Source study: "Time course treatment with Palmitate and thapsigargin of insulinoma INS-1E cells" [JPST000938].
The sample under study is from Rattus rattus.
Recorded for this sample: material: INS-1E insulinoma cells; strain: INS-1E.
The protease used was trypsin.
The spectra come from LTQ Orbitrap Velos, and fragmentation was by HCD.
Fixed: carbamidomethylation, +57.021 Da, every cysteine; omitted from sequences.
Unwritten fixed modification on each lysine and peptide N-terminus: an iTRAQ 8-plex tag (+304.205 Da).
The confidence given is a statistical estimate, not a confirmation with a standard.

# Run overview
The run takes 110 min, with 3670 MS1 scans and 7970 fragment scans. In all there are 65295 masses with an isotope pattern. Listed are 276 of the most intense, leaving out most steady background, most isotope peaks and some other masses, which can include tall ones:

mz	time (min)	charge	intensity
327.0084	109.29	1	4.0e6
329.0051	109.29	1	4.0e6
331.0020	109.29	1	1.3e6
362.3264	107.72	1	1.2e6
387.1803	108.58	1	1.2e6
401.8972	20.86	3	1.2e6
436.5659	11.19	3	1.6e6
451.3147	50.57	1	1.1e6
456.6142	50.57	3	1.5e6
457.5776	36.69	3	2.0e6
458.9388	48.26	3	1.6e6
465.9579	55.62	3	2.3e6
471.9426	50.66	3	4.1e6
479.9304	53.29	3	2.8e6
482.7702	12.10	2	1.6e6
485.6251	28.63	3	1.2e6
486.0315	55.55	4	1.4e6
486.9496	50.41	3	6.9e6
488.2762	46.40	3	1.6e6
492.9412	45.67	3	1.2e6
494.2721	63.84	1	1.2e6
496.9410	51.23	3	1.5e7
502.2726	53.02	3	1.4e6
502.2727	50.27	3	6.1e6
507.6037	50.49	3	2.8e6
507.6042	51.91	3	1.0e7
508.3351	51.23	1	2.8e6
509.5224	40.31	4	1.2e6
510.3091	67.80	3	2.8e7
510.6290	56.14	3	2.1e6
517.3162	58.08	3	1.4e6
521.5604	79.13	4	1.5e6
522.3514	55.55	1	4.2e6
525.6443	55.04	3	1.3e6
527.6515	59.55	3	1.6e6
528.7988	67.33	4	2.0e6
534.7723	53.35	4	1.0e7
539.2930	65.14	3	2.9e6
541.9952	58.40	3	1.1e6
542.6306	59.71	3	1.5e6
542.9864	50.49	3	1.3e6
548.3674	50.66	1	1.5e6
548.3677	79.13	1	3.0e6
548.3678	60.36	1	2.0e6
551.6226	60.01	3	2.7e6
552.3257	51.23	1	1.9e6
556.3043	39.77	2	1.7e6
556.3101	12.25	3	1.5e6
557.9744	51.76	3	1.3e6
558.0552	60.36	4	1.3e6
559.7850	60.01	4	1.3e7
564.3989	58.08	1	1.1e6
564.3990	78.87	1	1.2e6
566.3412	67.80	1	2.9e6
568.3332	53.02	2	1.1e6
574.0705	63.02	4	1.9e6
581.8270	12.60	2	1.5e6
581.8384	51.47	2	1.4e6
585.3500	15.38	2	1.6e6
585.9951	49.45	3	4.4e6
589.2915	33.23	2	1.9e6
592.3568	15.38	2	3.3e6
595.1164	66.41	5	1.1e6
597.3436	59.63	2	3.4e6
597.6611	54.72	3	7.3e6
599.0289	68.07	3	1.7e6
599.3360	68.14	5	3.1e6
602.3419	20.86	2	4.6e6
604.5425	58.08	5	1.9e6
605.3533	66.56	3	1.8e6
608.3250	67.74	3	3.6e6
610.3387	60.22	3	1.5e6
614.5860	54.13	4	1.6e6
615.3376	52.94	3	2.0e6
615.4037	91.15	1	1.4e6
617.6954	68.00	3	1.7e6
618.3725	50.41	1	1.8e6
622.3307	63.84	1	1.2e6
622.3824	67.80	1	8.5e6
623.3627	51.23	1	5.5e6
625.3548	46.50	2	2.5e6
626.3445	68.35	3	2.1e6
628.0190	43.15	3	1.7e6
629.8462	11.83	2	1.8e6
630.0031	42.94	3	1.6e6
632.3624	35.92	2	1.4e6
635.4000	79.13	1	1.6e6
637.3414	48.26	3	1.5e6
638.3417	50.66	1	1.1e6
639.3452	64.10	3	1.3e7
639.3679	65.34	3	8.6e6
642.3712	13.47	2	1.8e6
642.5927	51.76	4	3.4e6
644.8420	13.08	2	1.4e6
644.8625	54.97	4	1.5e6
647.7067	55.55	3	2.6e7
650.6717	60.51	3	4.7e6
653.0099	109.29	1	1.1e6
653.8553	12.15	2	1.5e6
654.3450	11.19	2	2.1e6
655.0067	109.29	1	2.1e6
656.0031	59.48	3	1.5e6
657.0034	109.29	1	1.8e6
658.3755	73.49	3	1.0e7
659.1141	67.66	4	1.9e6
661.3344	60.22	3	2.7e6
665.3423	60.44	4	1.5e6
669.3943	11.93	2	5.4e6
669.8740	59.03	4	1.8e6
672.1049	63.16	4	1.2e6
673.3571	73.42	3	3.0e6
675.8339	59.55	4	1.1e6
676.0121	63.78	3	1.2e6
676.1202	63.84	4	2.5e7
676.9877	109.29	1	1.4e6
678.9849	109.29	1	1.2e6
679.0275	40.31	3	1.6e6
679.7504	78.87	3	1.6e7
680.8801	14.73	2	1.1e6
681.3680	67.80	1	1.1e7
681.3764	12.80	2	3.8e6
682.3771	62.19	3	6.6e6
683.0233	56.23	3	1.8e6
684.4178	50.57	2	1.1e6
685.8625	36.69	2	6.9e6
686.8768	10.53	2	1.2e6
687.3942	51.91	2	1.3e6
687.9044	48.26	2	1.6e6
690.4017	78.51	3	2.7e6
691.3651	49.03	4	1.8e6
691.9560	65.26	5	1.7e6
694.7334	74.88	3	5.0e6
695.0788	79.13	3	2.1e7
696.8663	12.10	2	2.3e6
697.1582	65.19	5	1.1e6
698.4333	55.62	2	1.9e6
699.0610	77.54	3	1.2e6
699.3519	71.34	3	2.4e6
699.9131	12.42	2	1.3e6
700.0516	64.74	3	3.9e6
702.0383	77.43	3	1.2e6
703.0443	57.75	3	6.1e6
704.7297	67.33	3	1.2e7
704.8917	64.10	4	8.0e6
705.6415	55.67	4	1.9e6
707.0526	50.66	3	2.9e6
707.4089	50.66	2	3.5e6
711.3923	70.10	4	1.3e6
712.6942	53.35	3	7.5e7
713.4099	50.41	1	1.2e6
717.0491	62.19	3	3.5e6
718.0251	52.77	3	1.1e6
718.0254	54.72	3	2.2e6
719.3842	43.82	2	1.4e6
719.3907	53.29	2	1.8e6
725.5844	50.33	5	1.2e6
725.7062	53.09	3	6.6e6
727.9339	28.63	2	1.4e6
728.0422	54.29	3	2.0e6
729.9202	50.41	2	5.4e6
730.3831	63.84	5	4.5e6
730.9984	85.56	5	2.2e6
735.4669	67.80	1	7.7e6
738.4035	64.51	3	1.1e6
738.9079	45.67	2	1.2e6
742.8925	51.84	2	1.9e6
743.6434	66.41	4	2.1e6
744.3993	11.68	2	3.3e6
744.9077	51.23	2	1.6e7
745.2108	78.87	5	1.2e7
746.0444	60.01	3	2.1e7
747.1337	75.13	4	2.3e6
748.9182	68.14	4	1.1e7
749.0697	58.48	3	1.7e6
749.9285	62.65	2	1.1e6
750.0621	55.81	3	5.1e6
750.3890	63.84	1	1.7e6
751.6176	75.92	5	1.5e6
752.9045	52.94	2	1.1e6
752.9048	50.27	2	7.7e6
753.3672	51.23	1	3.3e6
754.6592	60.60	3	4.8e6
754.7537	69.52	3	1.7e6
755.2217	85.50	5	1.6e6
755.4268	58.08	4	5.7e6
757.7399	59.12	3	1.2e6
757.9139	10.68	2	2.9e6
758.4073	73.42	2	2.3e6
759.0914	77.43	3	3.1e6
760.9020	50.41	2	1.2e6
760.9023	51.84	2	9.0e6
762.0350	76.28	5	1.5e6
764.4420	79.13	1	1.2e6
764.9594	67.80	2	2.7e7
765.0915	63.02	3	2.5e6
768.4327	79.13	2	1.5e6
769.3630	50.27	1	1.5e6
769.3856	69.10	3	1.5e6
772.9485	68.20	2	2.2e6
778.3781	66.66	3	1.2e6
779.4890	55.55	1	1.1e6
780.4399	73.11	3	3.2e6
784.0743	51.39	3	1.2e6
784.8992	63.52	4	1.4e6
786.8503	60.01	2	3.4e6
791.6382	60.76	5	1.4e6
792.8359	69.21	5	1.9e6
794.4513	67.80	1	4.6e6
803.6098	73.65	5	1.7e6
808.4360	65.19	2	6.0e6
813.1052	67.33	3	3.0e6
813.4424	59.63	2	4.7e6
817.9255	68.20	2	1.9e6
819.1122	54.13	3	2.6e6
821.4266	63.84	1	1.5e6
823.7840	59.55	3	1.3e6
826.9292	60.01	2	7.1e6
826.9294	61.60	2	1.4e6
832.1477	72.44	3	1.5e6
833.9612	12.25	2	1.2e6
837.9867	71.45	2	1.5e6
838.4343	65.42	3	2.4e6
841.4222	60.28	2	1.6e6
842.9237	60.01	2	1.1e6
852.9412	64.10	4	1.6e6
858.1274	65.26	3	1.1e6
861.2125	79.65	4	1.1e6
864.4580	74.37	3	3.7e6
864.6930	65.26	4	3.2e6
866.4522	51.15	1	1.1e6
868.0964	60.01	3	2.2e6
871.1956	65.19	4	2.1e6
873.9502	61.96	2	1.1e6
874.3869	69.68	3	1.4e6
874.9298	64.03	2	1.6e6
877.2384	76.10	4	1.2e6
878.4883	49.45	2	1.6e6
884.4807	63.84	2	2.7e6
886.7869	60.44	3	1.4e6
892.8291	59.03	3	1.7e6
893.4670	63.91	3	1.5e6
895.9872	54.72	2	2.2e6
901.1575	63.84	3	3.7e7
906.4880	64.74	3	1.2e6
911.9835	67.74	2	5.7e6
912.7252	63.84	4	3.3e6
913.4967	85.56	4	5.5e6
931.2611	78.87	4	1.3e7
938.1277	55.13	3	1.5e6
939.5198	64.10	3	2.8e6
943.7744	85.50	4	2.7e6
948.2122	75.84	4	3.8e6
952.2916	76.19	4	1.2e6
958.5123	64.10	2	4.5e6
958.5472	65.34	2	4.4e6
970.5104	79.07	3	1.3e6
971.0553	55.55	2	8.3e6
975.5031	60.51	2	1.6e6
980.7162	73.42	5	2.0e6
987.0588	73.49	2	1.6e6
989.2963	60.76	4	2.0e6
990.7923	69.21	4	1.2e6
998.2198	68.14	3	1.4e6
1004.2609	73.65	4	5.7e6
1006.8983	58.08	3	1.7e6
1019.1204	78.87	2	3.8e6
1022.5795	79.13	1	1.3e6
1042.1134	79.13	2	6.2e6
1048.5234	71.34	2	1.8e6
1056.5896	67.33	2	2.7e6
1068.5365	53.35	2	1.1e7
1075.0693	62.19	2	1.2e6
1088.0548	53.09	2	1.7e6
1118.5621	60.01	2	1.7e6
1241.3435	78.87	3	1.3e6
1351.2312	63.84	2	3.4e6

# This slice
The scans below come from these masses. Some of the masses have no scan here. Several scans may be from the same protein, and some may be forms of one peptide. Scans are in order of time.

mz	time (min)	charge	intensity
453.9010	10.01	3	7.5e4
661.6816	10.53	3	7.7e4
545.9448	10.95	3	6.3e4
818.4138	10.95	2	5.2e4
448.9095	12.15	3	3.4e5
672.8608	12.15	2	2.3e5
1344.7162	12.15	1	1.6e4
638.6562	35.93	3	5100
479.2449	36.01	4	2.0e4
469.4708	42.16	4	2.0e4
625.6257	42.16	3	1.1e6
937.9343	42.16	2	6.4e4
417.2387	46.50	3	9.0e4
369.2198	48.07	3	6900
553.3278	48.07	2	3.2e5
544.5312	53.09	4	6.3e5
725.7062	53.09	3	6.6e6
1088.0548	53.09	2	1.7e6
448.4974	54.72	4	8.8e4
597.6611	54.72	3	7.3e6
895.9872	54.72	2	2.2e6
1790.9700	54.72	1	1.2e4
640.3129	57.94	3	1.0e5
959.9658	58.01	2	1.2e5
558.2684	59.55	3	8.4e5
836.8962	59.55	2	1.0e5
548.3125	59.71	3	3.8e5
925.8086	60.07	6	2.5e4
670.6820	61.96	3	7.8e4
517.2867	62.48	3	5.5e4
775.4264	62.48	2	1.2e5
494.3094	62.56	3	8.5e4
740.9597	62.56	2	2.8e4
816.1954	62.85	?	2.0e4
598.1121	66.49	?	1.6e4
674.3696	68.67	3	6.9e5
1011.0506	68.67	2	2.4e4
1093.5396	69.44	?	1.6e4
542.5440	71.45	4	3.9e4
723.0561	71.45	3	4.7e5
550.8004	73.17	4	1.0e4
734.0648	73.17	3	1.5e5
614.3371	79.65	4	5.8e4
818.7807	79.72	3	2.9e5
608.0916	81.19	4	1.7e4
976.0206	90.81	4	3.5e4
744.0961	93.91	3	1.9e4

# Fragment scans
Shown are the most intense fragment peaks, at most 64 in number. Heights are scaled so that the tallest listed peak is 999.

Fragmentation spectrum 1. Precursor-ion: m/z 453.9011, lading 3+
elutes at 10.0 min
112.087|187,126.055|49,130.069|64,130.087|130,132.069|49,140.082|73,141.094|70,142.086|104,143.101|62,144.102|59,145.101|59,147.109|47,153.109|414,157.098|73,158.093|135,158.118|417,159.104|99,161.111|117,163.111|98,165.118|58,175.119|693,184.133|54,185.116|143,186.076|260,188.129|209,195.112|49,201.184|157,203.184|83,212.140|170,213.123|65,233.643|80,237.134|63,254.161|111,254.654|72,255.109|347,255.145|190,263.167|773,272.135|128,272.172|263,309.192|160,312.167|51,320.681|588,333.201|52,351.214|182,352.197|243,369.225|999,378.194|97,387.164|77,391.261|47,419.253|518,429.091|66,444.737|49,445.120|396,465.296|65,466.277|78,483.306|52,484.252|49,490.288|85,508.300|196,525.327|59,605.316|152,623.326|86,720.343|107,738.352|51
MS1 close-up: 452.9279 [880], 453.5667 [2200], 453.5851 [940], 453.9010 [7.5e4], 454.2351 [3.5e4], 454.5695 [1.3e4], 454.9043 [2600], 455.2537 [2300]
Fragment annotation: 175.119 is y1+, 272.172 is y2+, 369.225 is y3+, 185.116 is y3++, 525.327 is y4+, 263.167 is y4++, 320.681 is y5++, 378.194 is y6++, 419.253 is b1+, 605.316 is b3+, 720.343 is b4+, 158.093 is y1-NH3+, 254.161 is y2-H2O+, 255.145 is y2-NH3+, 351.214 is y3-H2O+, 352.197 is y3-NH3+, 508.300 is y4-NH3+, 254.654 is y4-NH3++, 623.326 is y5-NH3+, 312.167 is y5-NH3++, 738.352 is y6-NH3+, 391.261 is a1+, 195.112 is PP internal, 272.135 is DR internal, 387.164 is DDR internal, 112.087 is imm R-NH3
Matches:
1. NADDDRPPR | 99%

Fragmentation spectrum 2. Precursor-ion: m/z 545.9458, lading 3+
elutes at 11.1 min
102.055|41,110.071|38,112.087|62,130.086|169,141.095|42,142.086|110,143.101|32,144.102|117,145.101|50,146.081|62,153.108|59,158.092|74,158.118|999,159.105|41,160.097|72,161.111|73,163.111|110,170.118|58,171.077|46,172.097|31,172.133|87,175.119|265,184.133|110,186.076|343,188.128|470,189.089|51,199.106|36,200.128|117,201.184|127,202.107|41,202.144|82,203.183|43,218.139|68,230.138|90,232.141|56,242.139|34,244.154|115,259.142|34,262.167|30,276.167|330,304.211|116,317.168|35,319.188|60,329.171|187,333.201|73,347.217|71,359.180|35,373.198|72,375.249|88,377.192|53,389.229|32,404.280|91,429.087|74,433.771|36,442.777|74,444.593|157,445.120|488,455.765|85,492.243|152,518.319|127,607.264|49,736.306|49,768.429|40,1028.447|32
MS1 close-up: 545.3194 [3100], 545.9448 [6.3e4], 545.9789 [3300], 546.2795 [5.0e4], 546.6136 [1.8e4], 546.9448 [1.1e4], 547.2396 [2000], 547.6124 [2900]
Fragment annotation: 175.119 is y1+, 276.167 is y2+, 492.243 is y4+, 607.264 is y5+, 736.306 is y6+, 404.280 is b1+, 518.319 is b2+, 158.092 is y1-NH3+, 259.142 is y2-NH3+, 102.055 is imm E, 112.087 is imm R-NH3
Matches:
1. VNPEREDSETR | 99%

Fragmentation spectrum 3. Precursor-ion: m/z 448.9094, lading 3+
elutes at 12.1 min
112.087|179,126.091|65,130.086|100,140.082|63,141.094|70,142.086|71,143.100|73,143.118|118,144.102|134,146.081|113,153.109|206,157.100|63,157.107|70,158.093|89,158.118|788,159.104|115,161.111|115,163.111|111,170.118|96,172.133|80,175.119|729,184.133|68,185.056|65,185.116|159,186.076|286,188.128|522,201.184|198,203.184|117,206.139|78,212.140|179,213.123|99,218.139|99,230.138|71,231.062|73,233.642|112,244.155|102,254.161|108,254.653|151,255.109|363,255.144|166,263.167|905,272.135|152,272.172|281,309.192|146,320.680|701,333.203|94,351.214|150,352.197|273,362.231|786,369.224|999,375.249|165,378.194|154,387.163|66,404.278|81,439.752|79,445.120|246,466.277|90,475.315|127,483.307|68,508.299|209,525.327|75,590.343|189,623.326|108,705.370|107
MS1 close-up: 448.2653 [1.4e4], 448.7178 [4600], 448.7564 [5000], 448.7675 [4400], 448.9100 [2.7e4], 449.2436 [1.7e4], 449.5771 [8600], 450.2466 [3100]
Fragment annotation: 175.119 is y1+, 272.172 is y2+, 369.224 is y3+, 185.116 is y3++, 525.327 is y4+, 263.167 is y4++, 320.680 is y5++, 378.194 is y6++, 362.231 is b1+, 475.315 is b2+, 590.343 is b3+, 705.370 is b4+, 157.107 is y1-H2O+, 158.093 is y1-NH3+, 254.161 is y2-H2O+, 255.144 is y2-NH3+, 351.214 is y3-H2O+, 352.197 is y3-NH3+, 508.299 is y4-NH3+, 254.653 is y4-NH3++, 623.326 is y5-NH3+, 231.062 is DD internal, 272.135 is DR internal, 387.163 is DDR internal, 112.087 is imm R-NH3
Matches:
1. GLDDDRPPR | 99%

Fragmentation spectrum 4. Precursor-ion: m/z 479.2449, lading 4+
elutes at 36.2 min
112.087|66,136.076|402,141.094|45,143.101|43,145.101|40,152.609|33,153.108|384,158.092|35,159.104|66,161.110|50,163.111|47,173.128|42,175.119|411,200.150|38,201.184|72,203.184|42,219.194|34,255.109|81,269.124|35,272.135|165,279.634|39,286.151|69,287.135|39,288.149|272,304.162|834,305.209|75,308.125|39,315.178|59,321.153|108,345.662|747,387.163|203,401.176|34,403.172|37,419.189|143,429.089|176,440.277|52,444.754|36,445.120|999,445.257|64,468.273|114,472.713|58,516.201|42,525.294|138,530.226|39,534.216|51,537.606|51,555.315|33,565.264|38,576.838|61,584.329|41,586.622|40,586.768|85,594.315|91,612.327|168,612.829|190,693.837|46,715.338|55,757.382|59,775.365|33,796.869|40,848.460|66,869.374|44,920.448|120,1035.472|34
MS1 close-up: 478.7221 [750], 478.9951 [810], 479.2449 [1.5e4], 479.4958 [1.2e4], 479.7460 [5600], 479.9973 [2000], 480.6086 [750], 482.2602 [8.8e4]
Fragment annotation: 175.119 is y1+, 304.162 is y2+, 419.189 is y3+, 288.149 is y4++, 345.662 is y5++, 403.172 is y6++, 321.153 is y7+++, 468.273 is b1+, 525.294 is b2+, 612.327 is b3+, 555.315 is b7++, 612.829 is b8++, 537.606 is b11+++, 158.092 is y1-NH3+, 286.151 is y2-H2O+, 287.135 is y2-NH3+, 401.176 is y3-H2O+, 279.634 is y4-NH3++, 472.713 is y7-NH3++, 530.226 is y8-NH3++, 586.768 is y9-NH3++, 715.338 is y12-NH3++, 594.315 is b3-H2O+, 440.277 is a1+, 584.329 is a3+, 272.135 is DR internal, 387.163 is DRD internal, 516.201 is DRDE internal, 112.087 is imm R-NH3, 136.076 is imm Y, 305.209 is whole tag
Matches:
1. YGSIIDRDDRDER | 99%

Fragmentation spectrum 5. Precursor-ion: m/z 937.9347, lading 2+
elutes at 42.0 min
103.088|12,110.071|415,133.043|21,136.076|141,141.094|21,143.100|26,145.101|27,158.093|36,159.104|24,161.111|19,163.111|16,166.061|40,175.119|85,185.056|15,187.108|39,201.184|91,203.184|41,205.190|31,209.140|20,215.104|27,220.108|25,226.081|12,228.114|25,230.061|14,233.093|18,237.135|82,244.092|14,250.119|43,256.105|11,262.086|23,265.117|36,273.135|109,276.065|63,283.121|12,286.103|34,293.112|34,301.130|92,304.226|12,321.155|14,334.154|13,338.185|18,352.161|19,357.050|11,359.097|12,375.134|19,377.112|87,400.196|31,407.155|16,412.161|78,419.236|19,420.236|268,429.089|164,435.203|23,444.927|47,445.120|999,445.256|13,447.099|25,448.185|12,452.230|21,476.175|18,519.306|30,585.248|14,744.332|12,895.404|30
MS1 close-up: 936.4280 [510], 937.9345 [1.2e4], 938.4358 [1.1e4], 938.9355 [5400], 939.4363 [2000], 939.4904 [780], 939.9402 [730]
Fragment annotation: 175.119 is y1+, 338.185 is y2+, 452.230 is y3+, 744.332 is y5+, 420.236 is b1+, 519.306 is b2+, 895.404 is b5+, 158.093 is y1-NH3+, 321.155 is y2-NH3+, 435.203 is y3-NH3+, 352.161 is DVH internal, 359.097 is TCD-H2O internal, 375.134 is CDV internal, 377.112 is TCD internal, 400.196 is VHY internal, 407.155 is YEN internal, 476.175 is VTCD internal, 110.071 is imm H, 133.043 is imm C(cam), 136.076 is imm Y
Matches:
1. DVTCDVHYENYR | 99%

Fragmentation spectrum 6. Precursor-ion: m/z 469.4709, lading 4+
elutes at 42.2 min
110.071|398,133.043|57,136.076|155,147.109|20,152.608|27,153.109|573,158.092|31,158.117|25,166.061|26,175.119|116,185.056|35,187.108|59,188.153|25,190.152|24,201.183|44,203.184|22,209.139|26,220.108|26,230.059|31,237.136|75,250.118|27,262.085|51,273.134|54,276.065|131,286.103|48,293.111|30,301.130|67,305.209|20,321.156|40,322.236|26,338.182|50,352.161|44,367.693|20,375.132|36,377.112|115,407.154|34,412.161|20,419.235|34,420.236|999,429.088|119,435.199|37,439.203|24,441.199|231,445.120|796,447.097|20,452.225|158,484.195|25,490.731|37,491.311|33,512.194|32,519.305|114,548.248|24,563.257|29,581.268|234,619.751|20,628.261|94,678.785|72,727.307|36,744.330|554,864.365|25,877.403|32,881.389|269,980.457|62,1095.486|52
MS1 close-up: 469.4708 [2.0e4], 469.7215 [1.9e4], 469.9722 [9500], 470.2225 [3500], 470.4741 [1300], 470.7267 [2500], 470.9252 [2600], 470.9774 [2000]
Same neutral mass as scan 5, in a different charge state and at about the same time. The peaks in common include that scan's b1+, b2+, y1+, y2+, y3+ and y5+.
Fragment annotation: 175.119 is y1+, 338.182 is y2+, 452.225 is y3+, 581.268 is y4+, 744.330 is y5+, 881.389 is y6+, 441.199 is y6++, 980.457 is y7+, 490.731 is y7++, 1095.486 is y8+, 548.248 is y8++, 628.261 is y9++, 678.785 is y10++, 420.236 is b1+, 519.305 is b2+, 158.092 is y1-NH3+, 321.156 is y2-NH3+, 435.199 is y3-NH3+, 563.257 is y4-H2O+, 727.307 is y5-NH3+, 864.365 is y6-NH3+, 619.751 is y9-NH3++, 877.403 is b5-H2O+, 491.311 is a2+, 209.139 is VH-CO internal, 237.136 is VH internal, 262.085 is TC internal, 273.134 is HY-CO internal, 276.065 is CD internal, 293.111 is YE internal, 301.130 is HY internal, 352.161 is DVH internal, 375.132 is CDV internal, 377.112 is TCD internal, 407.154 is YEN internal, 512.194 is CDVH internal, 110.071 is imm H, 133.043 is imm C(cam), 136.076 is imm Y, 305.209 is whole tag
Matches:
1. DVTCDVHYENYR | 99%

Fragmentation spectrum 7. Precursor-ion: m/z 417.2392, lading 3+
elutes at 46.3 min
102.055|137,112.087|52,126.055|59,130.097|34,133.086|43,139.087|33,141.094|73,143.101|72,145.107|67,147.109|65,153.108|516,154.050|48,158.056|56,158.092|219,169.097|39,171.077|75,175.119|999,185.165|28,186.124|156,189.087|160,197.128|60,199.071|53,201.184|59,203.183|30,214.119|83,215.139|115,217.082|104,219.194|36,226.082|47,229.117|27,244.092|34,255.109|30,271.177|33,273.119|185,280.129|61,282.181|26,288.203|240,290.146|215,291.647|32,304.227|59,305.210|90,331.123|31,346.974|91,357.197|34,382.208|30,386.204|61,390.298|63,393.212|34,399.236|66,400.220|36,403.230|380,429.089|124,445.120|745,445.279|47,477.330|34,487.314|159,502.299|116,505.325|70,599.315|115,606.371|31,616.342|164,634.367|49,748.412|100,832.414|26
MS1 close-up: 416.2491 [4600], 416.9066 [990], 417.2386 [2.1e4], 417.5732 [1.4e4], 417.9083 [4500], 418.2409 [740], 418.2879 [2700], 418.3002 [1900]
Fragment annotation: nothing assigned
Matches: unassigned
Some peaks fit a peptide that may have been co-isolated: LSENVIDR, 3+, precursor 417.24. Ions: 175.119 is y1+, 290.146 is y2+, 403.230 is y3+, 502.299 is y4+, 505.325 is b2+, 616.342 is y5+, 634.367 is b3+, 748.412 is b4+, 832.414 is y7+

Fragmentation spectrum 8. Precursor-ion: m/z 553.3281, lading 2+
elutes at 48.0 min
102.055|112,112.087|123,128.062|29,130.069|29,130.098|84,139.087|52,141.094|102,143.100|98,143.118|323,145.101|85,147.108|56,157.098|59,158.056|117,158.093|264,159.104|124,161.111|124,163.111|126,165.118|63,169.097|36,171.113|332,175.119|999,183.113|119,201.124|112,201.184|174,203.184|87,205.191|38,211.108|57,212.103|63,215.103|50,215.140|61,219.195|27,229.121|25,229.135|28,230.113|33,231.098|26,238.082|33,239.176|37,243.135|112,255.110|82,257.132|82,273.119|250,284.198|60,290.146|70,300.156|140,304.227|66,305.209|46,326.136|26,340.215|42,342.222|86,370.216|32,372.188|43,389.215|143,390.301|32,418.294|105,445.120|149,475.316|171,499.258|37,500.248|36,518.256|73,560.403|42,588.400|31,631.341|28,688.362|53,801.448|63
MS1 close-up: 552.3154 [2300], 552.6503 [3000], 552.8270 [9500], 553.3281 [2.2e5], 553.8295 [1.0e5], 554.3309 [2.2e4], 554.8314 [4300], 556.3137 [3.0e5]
Fragment annotation: 175.119 is y1+, 290.146 is y2+, 389.215 is y3+, 518.256 is y4+, 631.341 is y5+, 688.362 is y6+, 418.294 is b1+, 475.316 is b2+, 588.400 is b3+, 158.093 is y1-NH3+, 273.119 is y2-NH3+, 372.188 is y3-NH3+, 500.248 is y4-H2O+, 390.301 is a1+, 560.403 is a3+, 300.156 is GLE internal, 102.055 is imm E, 112.087 is imm R-NH3, 305.209 is whole tag
Matches:
1. IGLEVDR | 99%

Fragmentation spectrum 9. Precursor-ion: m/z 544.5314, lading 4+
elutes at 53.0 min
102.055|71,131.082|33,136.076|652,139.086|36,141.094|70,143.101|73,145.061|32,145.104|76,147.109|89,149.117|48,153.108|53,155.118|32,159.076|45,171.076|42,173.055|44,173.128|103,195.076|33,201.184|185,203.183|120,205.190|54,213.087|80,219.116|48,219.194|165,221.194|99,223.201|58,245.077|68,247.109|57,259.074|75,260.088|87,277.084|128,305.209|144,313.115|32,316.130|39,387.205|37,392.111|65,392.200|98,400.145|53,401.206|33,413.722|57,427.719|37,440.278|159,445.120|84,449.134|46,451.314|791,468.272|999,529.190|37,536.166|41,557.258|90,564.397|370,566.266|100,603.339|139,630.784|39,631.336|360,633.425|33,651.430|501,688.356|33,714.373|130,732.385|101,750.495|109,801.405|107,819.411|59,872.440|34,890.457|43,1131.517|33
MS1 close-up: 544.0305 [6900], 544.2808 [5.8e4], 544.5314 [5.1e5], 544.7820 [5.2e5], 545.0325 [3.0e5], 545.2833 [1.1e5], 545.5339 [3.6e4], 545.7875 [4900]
Fragment annotation: 451.314 is y1+, 564.397 is y2+, 651.430 is y3+, 750.495 is y4+, 427.719 is y13++++, 468.272 is b1+, 631.336 is b2+, 732.385 is b3+, 819.411 is b4+, 633.425 is y3-H2O+, 714.373 is b3-H2O+, 801.405 is b4-H2O+, 872.440 is b5-H2O+, 1131.517 is b8-H2O+, 440.278 is a1+, 603.339 is a2+, 131.082 is SA-CO internal, 145.061 is SG internal, 159.076 is SA internal, 173.055 is GD internal, 219.116 is M[Oxidation]V-CO internal, 245.077 is DE internal, 247.109 is M[Oxidation]V internal, 259.074 is EM[Oxidation]-H2O internal, 260.088 is SGD internal, 277.084 is EM[Oxidation] internal, 392.111 is DEM[Oxidation] internal, 449.134 is GDEM[Oxidation] internal, 102.055 is imm E, 136.076 is imm Y, 305.209 is whole tag
Matches:
1. YYTSASGDEM[Oxidation]VSLK | 99%

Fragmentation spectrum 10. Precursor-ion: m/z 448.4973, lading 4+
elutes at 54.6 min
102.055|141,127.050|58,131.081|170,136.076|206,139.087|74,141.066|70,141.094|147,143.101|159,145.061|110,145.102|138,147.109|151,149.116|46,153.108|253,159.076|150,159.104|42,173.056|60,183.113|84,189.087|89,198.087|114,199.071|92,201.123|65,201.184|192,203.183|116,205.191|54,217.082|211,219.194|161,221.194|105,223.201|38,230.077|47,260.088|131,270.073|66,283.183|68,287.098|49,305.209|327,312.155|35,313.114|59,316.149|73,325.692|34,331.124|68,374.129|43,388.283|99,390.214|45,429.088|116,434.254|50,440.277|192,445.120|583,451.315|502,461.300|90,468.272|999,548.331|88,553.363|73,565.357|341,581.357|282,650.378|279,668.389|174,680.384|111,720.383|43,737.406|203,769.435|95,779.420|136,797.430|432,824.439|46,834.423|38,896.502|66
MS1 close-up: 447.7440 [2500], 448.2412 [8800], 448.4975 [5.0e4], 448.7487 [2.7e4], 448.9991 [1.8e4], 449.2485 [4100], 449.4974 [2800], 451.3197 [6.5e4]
Fragment annotation: 451.315 is y1+, 565.357 is y2+, 283.183 is y2++, 680.384 is y3+, 737.406 is y4+, 824.439 is y5+, 468.272 is b1+, 581.357 is b2+, 668.389 is b3+, 797.430 is b4+, 896.502 is b5+, 548.331 is y2-NH3+, 720.383 is y4-NH3+, 650.378 is b3-H2O+, 779.420 is b4-H2O+, 440.277 is a1+, 553.363 is a2+, 769.435 is a4+, 127.050 is SG-H2O internal, 131.081 is AS-CO internal, 141.066 is AS-H2O internal, 145.061 is SG internal, 159.076 is AS internal, 173.056 is GD internal, 183.113 is LS-H2O internal, 189.087 is SE-CO internal, 199.071 is SE-H2O internal, 201.123 is LS internal, 217.082 is SE internal, 230.077 is DN internal, 260.088 is SGD internal, 287.098 is GDN internal, 316.149 is SEV internal, 331.124 is ASGD internal, 374.129 is SGDN internal, 102.055 is imm E, 136.076 is imm Y, 305.209 is whole tag
Matches:
1. YLSEVASGDNK | 99%

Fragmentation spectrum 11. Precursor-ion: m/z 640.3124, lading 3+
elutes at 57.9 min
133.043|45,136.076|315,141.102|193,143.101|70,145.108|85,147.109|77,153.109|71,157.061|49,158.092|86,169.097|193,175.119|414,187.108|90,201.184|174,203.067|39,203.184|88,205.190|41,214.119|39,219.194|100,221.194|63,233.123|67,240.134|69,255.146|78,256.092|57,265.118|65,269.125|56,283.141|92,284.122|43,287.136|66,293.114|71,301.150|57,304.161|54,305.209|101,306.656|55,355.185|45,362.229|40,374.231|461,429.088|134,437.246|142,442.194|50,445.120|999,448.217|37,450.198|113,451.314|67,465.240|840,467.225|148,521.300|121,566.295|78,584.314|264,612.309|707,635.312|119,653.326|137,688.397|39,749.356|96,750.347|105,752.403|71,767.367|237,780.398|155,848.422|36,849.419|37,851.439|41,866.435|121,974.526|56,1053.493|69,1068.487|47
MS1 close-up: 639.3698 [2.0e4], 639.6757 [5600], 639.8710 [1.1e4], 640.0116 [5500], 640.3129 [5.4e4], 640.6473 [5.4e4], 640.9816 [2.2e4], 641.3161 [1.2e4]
Fragment annotation: 175.119 is y1+, 304.161 is y2+, 467.225 is y3+, 566.295 is y4+, 653.326 is y5+, 767.367 is y6+, 866.435 is y7+, 1068.487 is y9+, 465.240 is b1+, 612.309 is b2+, 780.398 is b4+, 851.439 is b5+, 1053.493 is b7+, 158.092 is y1-NH3+, 287.136 is y2-NH3+, 450.198 is y3-NH3+, 635.312 is y5-H2O+, 749.356 is y6-H2O+, 750.347 is y6-NH3+, 848.422 is y7-H2O+, 849.419 is y7-NH3+, 437.246 is a1+, 584.314 is a2+, 752.403 is a4+, 141.102 is PA-CO internal, 169.097 is PA internal, 187.108 is SV internal, 203.067 is SD internal, 214.119 is VN internal, 240.134 is PAA internal, 265.118 is YE-CO internal, 283.141 is VNS-H2O internal, 293.114 is YE internal, 301.150 is VNS internal, 442.194 is PAASD internal, 133.043 is imm C(cam), 136.076 is imm Y, 305.209 is whole tag
Matches:
1. CFPAASDVNSVYER | 99%

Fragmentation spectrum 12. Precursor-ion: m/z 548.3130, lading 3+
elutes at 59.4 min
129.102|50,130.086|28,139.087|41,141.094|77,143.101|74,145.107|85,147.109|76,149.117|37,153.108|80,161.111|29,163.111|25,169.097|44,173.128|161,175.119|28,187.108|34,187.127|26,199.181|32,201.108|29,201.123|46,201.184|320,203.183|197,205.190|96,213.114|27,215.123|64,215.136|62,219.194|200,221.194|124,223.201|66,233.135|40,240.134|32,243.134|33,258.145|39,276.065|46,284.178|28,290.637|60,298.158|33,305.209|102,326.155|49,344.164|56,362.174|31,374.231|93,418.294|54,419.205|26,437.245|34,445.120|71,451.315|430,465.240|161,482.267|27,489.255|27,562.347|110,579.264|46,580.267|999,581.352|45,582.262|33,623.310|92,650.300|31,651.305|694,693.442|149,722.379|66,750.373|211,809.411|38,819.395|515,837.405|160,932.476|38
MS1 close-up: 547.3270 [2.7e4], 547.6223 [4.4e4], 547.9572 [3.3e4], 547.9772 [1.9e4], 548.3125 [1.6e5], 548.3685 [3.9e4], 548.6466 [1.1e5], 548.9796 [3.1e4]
Fragment annotation: 451.315 is y1+, 693.442 is y3+, 465.240 is b1+, 580.267 is b2+, 651.305 is b3+, 750.373 is b4+, 837.405 is b5+, 562.347 is y2-H2O+, 819.395 is b5-H2O+, 932.476 is b6-H2O+, 437.245 is a1+, 623.310 is a3+, 722.379 is a4+, 809.411 is a5+, 169.097 is VS-H2O internal, 173.128 is SI-CO internal, 187.108 is VS internal, 201.123 is SI internal, 215.136 is LE-CO internal, 240.134 is AVS-H2O internal, 243.134 is LE internal, 258.145 is AVS internal, 305.209 is whole tag
Matches:
1. CDAVSILEK | 99%

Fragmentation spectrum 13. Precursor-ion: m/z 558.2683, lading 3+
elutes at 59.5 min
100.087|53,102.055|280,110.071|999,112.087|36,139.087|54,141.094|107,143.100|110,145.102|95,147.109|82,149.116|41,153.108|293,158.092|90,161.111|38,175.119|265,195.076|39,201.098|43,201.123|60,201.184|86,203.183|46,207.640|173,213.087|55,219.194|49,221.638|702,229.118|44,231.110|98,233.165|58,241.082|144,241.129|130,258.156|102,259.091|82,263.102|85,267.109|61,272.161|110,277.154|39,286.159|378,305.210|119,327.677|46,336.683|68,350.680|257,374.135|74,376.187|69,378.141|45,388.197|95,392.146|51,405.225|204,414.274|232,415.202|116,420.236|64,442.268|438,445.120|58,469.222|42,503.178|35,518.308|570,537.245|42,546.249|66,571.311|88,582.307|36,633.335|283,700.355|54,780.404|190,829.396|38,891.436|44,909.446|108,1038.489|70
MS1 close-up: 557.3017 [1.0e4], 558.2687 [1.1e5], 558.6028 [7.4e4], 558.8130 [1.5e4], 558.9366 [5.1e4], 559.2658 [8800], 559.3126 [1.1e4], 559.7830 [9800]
Fragment annotation: 175.119 is y1+, 469.222 is y3+, 582.307 is y4+, 442.268 is b1+, 221.638 is b1++, 571.311 is b2+, 286.159 is b2++, 700.355 is b3+, 350.680 is b3++, 829.396 is b4+, 415.202 is b4++, 546.249 is b6++, 158.092 is y1-NH3+, 258.156 is y2-CH4SO+, 405.225 is y3-CH4SO+, 518.308 is y4-CH4SO+, 633.335 is y5-CH4SO+, 780.404 is y6-CH4SO+, 909.446 is y7-CH4SO+, 1038.489 is y8-CH4SO+, 277.154 is b2-H2O++, 537.245 is b6-H2O++, 414.274 is a1+, 201.123 is DL-CO internal, 229.118 is DL internal, 241.082 is EE-H2O internal, 259.091 is EE internal, 263.102 is FD internal, 374.135 is EFD-H2O internal, 376.187 is FDL internal, 392.146 is EFD internal, 102.055 is imm E, 110.071 is imm H, 112.087 is imm R-NH3, 305.210 is whole tag
Matches:
1. HEEEFDLFM[Oxidation]R | 99%

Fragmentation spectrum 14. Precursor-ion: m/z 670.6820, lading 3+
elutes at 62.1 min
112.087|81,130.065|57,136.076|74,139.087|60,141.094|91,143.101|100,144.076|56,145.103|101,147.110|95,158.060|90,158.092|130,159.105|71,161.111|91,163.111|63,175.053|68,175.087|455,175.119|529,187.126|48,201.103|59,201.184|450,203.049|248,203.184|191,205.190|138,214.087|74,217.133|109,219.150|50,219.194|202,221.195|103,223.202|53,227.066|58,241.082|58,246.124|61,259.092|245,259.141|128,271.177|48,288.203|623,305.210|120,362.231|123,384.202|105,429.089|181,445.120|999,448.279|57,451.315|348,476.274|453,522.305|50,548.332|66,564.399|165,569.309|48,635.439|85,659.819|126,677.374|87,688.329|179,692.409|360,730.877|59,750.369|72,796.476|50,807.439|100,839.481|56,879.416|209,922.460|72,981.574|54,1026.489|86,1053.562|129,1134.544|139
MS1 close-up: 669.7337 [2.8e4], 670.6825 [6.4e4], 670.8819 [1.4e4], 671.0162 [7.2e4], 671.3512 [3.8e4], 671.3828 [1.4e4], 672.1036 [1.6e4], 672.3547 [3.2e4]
Fragment annotation: 175.119 is y1+, 522.305 is y4+, 692.409 is y6+, 807.439 is y7+, 922.460 is y8+, 1134.544 is y10+, 362.231 is b1+, 476.274 is b2+, 659.819 is b9++, 688.329 is b10++, 158.092 is y1-NH3+, 259.141 is y2-NH3+, 448.279 is a2+, 112.087 is imm R-NH3, 305.210 is whole tag
Matches:
1. GNPFRPDDDGIFVTR | 99%

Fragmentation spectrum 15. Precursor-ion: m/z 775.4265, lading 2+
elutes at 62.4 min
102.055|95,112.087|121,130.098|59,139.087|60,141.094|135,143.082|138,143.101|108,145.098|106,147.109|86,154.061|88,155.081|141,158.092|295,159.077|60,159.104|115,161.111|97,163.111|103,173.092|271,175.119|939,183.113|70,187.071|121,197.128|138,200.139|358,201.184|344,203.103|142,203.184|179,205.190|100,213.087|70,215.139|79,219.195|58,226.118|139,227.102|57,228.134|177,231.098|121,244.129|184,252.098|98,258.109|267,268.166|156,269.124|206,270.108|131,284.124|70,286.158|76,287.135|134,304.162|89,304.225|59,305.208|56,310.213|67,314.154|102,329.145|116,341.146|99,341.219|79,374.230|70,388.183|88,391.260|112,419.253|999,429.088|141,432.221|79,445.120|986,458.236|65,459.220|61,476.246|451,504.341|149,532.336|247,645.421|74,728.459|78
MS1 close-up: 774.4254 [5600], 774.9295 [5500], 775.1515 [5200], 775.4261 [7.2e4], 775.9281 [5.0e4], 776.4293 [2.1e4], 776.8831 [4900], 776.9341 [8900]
Fragment annotation: 175.119 is y1+, 304.162 is y2+, 476.246 is y4+, 419.253 is b1+, 532.336 is b2+, 645.421 is b3+, 158.092 is y1-NH3+, 287.135 is y2-NH3+, 388.183 is y3-NH3+, 458.236 is y4-H2O+, 459.220 is y4-NH3+, 728.459 is b4-H2O+, 391.260 is a1+, 504.341 is a2+, 226.118 is TAA-H2O internal, 244.129 is TAA internal, 258.109 is AAD internal, 329.145 is AAAD internal, 102.055 is imm E, 112.087 is imm R-NH3, 305.208 is whole tag
Matches:
1. NLLTAAADATER | 99%

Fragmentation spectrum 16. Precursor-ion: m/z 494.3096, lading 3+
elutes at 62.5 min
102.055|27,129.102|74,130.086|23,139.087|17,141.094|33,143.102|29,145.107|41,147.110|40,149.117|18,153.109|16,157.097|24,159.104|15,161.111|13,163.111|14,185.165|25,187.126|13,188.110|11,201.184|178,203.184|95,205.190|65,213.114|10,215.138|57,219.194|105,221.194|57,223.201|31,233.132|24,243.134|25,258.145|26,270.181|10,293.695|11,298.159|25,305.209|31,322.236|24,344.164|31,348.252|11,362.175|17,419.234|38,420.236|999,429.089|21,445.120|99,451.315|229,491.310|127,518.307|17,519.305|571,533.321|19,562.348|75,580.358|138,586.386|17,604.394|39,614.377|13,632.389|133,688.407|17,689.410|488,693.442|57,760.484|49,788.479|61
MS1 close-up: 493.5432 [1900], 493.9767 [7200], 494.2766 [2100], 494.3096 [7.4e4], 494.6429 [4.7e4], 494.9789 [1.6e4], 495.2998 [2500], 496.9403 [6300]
Fragment annotation: 451.315 is y1+, 580.358 is y2+, 693.442 is y3+, 420.236 is b1+, 519.305 is b2+, 632.389 is b3+, 689.410 is b4+, 788.479 is b5+, 562.348 is y2-H2O+, 614.377 is b3-H2O+, 491.310 is a2+, 604.394 is a3+, 760.484 is a5+, 129.102 is GV-CO internal, 157.097 is GV internal, 215.138 is LE-CO internal, 243.134 is LE internal, 270.181 is VIG internal, 102.055 is imm E, 305.209 is whole tag
Matches:
1. DVIGVLEK | 99%

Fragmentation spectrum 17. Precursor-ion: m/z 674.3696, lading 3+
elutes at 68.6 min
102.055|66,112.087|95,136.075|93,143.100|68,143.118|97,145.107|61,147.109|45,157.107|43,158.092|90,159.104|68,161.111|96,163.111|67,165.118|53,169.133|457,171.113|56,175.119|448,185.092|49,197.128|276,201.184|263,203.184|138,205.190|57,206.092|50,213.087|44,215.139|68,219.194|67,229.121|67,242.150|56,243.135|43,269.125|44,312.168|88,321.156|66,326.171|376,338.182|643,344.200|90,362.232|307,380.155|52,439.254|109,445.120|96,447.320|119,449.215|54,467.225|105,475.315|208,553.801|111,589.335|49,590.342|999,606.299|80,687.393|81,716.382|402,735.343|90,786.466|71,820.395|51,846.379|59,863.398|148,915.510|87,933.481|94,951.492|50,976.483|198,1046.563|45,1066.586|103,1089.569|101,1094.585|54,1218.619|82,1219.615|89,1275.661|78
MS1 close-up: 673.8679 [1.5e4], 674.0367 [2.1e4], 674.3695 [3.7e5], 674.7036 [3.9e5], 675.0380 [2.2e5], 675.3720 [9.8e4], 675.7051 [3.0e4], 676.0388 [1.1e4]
Fragment annotation: 175.119 is y1+, 338.182 is y2+, 467.225 is y3+, 312.168 is y4++, 553.801 is y8++, 716.382 is y11++, 362.232 is b1+, 475.315 is b2+, 590.342 is b3+, 687.393 is b4+, 786.466 is b5+, 915.510 is b6+, 157.107 is y1-H2O+, 158.092 is y1-NH3+, 321.156 is y2-NH3+, 449.215 is y3-H2O+, 606.299 is y4-NH3+, 735.343 is y5-NH3+, 863.398 is y6-NH3+, 976.483 is y7-NH3+, 1089.569 is y8-NH3+, 1218.619 is y9-NH3+, 447.320 is a2+, 169.133 is PV-CO internal, 185.092 is DP-CO internal, 197.128 is PV internal, 213.087 is DP internal, 215.139 is EI-CO internal, 229.121 is LD internal, 242.150 is LQ internal, 243.135 is EI internal, 326.171 is LDP internal, 439.254 is PVEI internal, 102.055 is imm E, 112.087 is imm R-NH3, 136.075 is imm Y, 1219.615 is y9-NH3+ 13C
Matches:
1. GLDPVEILQEREYR | 99%

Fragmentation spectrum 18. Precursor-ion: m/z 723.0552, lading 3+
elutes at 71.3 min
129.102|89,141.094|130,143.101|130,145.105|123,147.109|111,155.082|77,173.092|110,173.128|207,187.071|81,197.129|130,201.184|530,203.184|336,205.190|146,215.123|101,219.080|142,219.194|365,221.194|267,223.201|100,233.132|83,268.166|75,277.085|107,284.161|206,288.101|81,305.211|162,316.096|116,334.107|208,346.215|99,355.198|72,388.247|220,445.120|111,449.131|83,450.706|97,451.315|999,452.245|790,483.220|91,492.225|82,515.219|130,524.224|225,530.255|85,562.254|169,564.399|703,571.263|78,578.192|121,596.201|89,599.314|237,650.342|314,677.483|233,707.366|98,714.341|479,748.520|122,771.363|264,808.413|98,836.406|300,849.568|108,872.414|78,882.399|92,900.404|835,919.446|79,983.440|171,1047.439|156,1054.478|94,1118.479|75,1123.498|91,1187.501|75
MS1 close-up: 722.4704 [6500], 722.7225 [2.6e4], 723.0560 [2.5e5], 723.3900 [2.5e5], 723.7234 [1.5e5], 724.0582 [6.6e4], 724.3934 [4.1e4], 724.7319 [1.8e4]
Fragment annotation: 451.315 is y1+, 564.399 is y2+, 677.483 is y3+, 748.520 is y4+, 849.568 is y5+, 452.245 is b1+, 599.314 is b2+, 714.341 is b3+, 771.363 is b4+, 900.404 is b5+, 1047.439 is b6+, 1118.479 is b7+, 650.342 is b3-CH4SO+, 707.366 is b4-CH4SO+, 836.406 is b5-CH4SO+, 882.399 is b5-H2O+, 983.440 is b6-CH4SO+, 1054.478 is b7-CH4SO+, 1187.501 is b8-H2O+, 872.414 is a5+, 155.082 is TA-H2O internal, 173.092 is TA internal, 187.071 is GE internal, 219.080 is M[Oxidation]A internal, 277.085 is EM[Oxidation] internal, 316.096 is GEM[Oxidation]-H2O internal, 334.107 is GEM[Oxidation] internal, 449.131 is DGEM[Oxidation] internal, 305.211 is whole tag
Matches:
1. M[Oxidation]FDGEM[Oxidation]ASLTAILK | 99%

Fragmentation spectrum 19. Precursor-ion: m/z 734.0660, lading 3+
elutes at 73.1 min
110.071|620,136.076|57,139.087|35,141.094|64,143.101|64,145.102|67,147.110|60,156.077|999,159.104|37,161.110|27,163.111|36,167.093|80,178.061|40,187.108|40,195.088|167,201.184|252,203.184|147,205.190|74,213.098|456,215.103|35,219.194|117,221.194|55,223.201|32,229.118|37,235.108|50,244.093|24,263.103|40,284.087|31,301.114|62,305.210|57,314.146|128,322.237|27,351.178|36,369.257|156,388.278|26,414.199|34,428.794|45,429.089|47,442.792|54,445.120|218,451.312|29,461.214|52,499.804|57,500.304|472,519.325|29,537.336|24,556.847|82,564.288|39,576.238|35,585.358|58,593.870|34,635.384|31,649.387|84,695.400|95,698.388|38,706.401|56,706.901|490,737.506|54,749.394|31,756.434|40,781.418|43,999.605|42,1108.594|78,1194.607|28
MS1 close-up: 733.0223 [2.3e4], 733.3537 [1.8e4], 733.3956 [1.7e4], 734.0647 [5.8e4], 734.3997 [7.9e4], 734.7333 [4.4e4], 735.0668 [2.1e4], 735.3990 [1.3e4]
Fragment annotation: 156.077 is y1+, 213.098 is y2+, 314.146 is y3+, 461.214 is y4+, 576.238 is y5+, 737.506 is b1+, 369.257 is b1++, 442.792 is b2++, 999.605 is b3+, 500.304 is b3++, 556.847 is b4++, 585.358 is b5++, 649.387 is b6++, 706.901 is b7++, 756.434 is b8++, 195.088 is y2-H2O+, 698.388 is b7-NH3++, 187.108 is DV-CO internal, 215.103 is DV internal, 229.118 is DL internal, 235.108 is FD-CO internal, 244.093 is QD internal, 263.103 is FD internal, 301.114 is GQD internal, 414.199 is DLGQ internal, 110.071 is imm H, 305.210 is whole tag
Matches:
1. KFDLGQDVIDFTGH | 99%

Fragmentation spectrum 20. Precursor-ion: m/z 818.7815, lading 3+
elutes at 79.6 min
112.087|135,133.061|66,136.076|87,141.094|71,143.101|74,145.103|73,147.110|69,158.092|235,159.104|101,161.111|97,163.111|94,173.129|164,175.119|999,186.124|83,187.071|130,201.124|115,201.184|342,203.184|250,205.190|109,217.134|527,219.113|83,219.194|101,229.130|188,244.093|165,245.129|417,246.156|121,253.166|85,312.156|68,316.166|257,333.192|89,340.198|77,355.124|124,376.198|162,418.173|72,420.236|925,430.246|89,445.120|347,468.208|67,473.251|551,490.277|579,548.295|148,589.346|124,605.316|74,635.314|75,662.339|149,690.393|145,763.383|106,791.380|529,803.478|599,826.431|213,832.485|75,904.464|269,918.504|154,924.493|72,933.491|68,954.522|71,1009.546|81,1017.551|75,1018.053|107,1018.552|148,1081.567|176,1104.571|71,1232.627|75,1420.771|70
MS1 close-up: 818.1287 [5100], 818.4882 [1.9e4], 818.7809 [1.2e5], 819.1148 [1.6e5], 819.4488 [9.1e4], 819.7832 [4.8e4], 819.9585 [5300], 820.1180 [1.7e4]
Fragment annotation: 175.119 is y1+, 246.156 is y2+, 490.277 is y4+, 589.346 is y5+, 690.393 is y6+, 803.478 is y7+, 918.504 is y8+, 1081.567 is y9+, 832.485 is y14++, 1018.053 is y18++, 420.236 is b1+, 548.295 is b2+, 605.316 is b3+, 662.339 is b4+, 791.380 is b5+, 904.464 is b6+, 1017.551 is b7+, 1104.571 is b8+, 826.431 is b12++, 933.491 is b14++, 158.092 is y1-NH3+, 229.130 is y2-NH3+, 376.198 is y3-NH3+, 473.251 is y4-NH3+, 1420.771 is y12-NH3+, 1009.546 is y18-NH3++, 924.493 is b14-H2O++, 763.383 is a5+, 173.129 is LS-CO internal, 187.071 is GE internal, 201.124 is LS internal, 217.134 is PF-CO internal, 219.113 is FA internal, 244.093 is GGE internal, 245.129 is PF internal, 316.166 is PFA internal, 112.087 is imm R-NH3, 136.076 is imm Y, 1018.552 is y18++ 13C
Matches:
1. DQGGELLSLRYDLTVPFAR | 99%

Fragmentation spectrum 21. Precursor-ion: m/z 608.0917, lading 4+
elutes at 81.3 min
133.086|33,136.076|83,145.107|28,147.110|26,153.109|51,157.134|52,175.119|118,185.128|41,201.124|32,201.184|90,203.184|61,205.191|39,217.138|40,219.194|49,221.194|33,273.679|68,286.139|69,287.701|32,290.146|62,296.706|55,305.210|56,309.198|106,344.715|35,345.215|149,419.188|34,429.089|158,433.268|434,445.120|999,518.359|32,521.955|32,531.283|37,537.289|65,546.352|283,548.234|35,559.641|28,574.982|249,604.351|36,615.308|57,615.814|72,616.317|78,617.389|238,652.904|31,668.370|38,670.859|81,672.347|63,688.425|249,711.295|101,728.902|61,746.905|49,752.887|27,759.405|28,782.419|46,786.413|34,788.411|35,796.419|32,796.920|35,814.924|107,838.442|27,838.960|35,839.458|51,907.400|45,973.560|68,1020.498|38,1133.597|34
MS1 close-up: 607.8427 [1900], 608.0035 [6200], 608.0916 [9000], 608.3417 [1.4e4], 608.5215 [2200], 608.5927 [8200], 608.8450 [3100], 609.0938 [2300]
Fragment annotation: 175.119 is y1+, 290.146 is y2+, 419.188 is y3+, 548.234 is y4+, 711.295 is y5+, 615.814 is y7++, 672.347 is y8++, 728.902 is y9++, 786.413 is y10++, 814.924 is y11++, 433.268 is b1+, 546.352 is b2+, 617.389 is b3+, 688.425 is b4+, 973.560 is b7+, 518.359 is a2+, 286.139 is LGD internal, 136.076 is imm Y, 305.210 is whole tag, 616.317 is y7++ 13C
Matches:
1. QLAALGDILSKYEEDR | 99%

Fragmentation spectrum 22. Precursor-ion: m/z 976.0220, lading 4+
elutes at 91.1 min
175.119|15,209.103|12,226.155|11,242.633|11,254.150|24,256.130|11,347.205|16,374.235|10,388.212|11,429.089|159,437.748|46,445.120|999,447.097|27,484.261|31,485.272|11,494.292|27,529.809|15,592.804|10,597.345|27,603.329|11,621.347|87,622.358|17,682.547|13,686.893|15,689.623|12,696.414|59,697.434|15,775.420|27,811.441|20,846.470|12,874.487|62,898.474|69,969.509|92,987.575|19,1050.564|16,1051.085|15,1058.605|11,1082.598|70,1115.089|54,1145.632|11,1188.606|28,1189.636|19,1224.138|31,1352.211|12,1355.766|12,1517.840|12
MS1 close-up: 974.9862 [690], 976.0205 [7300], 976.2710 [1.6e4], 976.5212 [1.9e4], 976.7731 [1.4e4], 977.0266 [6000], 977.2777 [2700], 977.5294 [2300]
Fragment annotation: 175.119 is y1+, 347.205 is y3+, 484.261 is y4+, 242.633 is y4++, 597.345 is y5+, 696.414 is y6+, 811.441 is y7+, 898.474 is y8+, 969.509 is y9+, 485.272 is y9++, 1082.598 is y10+, 621.347 is b3+, 775.420 is b5+, 874.487 is b6+, 987.575 is b7+, 1058.605 is b8+, 1145.632 is b9+, 1050.564 is b17++, 1115.089 is b18++, 1188.606 is b19++, 1224.138 is b20++, 603.329 is b3-H2O+, 1352.211 is b23-NH3++, 254.150 is PGV internal, 622.358 is b3+ 13C
Matches:
1. STQPGVIASQVLDLRDDEFAVSSVLASDVIHATR | 99%

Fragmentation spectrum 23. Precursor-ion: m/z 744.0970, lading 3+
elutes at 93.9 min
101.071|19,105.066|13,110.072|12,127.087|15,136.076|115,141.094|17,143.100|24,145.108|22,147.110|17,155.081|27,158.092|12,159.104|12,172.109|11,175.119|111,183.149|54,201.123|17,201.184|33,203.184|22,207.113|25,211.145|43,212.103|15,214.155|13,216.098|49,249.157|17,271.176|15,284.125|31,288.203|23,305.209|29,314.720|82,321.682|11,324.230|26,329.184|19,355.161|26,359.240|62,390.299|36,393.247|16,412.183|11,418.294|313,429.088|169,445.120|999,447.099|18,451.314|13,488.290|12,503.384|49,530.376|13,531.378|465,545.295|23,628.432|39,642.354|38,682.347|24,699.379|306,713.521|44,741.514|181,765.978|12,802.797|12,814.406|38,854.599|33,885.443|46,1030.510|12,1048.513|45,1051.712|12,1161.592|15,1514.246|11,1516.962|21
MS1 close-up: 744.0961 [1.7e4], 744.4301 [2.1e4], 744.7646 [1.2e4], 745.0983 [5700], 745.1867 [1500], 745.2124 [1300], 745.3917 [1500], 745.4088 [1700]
Fragment annotation: 175.119 is y1+, 288.203 is y2+, 359.240 is y3+, 488.290 is y4+, 545.295 is y5+, 642.354 is y6+, 321.682 is y6++, 699.379 is y7+, 814.406 is y8+, 885.443 is y9+, 1048.513 is y10+, 1161.592 is y11+, 418.294 is b1+, 531.378 is b2+, 628.432 is b3+, 741.514 is b4+, 854.599 is b5+, 158.092 is y1-NH3+, 271.176 is y2-NH3+, 682.347 is y7-NH3+, 1030.510 is y10-H2O+, 390.299 is a1+, 503.384 is a2+, 713.521 is a4+, 127.087 is GP-CO internal, 155.081 is GP internal, 183.149 is LP-CO internal, 201.123 is LS internal, 211.145 is LP internal, 212.103 is GPG internal, 216.098 is SQ internal, 284.125 is PGE internal, 324.230 is LPI internal, 329.184 is LSQ internal, 355.161 is PGEA internal, 101.071 is imm Q, 136.076 is imm Y, 305.209 is whole tag
Matches:
1. LLPILSQIYADGPGEALR | 99%

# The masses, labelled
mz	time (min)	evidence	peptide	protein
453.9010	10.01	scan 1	NADDDRPPR	Eif3a
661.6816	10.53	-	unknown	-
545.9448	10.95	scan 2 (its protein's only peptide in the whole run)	VNPEREDSETR	Trrap (rests on one peptide)
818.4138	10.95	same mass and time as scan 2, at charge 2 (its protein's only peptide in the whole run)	VNPEREDSETR	Trrap (rests on one peptide)
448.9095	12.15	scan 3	GLDDDRPPR	Eif3a
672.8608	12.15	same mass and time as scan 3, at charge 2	GLDDDRPPR	Eif3a
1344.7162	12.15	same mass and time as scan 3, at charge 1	GLDDDRPPR	Eif3a
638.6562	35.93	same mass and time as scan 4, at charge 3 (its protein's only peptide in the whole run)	YGSIIDRDDRDER	Rbm5 (rests on one peptide)
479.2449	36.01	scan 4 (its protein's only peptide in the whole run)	YGSIIDRDDRDER	Rbm5 (rests on one peptide)
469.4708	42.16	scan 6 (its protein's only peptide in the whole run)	DVTCDVHYENYR	Septin5 (rests on one peptide)
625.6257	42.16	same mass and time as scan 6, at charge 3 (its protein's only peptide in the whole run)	DVTCDVHYENYR	Septin5 (rests on one peptide)
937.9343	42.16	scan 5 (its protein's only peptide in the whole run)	DVTCDVHYENYR	Septin5 (rests on one peptide)
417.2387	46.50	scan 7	unknown	-
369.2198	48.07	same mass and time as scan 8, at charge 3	IGLEVDR	Ythdc1
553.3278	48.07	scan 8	IGLEVDR	Ythdc1
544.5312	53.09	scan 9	YYTSASGDEM[Oxidation]VSLK	Hsp90aa1
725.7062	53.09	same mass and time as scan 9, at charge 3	YYTSASGDEM[Oxidation]VSLK	Hsp90aa1
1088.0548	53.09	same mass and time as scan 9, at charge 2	YYTSASGDEM[Oxidation]VSLK	Hsp90aa1
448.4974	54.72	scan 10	YLSEVASGDNK	Ywhab
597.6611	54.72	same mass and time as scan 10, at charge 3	YLSEVASGDNK	Ywhab
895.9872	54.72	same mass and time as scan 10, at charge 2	YLSEVASGDNK	Ywhab
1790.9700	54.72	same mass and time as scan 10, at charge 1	YLSEVASGDNK	Ywhab
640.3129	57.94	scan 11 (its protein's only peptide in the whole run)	CFPAASDVNSVYER	Shank2 (rests on one peptide)
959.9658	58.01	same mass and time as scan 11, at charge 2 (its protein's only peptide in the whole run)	CFPAASDVNSVYER	Shank2 (rests on one peptide)
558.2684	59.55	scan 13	HEEEFDLFM[Oxidation]R	Smarca4
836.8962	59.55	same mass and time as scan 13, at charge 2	HEEEFDLFM[Oxidation]R	Smarca4
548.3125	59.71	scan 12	CDAVSILEK	Dync1li2
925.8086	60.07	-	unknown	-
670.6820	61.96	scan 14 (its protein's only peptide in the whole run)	GNPFRPDDDGIFVTR	Erbin (rests on one peptide)
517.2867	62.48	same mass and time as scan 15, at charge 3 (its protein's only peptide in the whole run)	NLLTAAADATER	Abcd1 (rests on one peptide)
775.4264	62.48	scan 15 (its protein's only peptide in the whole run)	NLLTAAADATER	Abcd1 (rests on one peptide)
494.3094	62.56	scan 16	DVIGVLEK	Ptk2b
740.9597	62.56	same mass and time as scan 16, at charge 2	DVIGVLEK	Ptk2b
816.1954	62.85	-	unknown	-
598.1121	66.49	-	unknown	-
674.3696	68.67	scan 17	GLDPVEILQEREYR	Smarca4
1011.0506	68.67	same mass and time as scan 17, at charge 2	GLDPVEILQEREYR	Smarca4
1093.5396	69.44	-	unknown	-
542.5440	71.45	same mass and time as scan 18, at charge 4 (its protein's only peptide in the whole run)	M[Oxidation]FDGEM[Oxidation]ASLTAILK	Fn3krp (rests on one peptide)
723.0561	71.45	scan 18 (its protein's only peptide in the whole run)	M[Oxidation]FDGEM[Oxidation]ASLTAILK	Fn3krp (rests on one peptide)
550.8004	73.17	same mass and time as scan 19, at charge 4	KFDLGQDVIDFTGH	Gdi1 (or a close relative)
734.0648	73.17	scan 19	KFDLGQDVIDFTGH	Gdi1 (or a close relative)
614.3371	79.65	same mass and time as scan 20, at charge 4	DQGGELLSLRYDLTVPFAR	Hars1
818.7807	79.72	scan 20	DQGGELLSLRYDLTVPFAR	Hars1
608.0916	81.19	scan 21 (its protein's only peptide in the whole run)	QLAALGDILSKYEEDR	Arhgef11 (rests on one peptide)
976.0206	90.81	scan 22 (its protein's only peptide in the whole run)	STQPGVIASQVLDLRDDEFAVSSVLASDVIHATR	Cdc42bpb (rests on one peptide)
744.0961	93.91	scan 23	LLPILSQIYADGPGEALR	Ddx3x

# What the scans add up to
- Scans 1 and 3: 2 peptides of Eukaryotic translation initiation factor 3 subunit A (Eif3a, Q1JU68, Rattus norvegicus). These scans cover residues 991-999 and 1021-1029 of its 1354 residues.
- Scans 13 and 17: 2 peptides of SWI/SNF-related matrix-associated actin-dependent regulator of chromatin subfamily A member 4 (Smarca4, Q8K1P7, Rattus norvegicus). These scans cover residues 360-373 and 1276-1285 of its 1613 residues.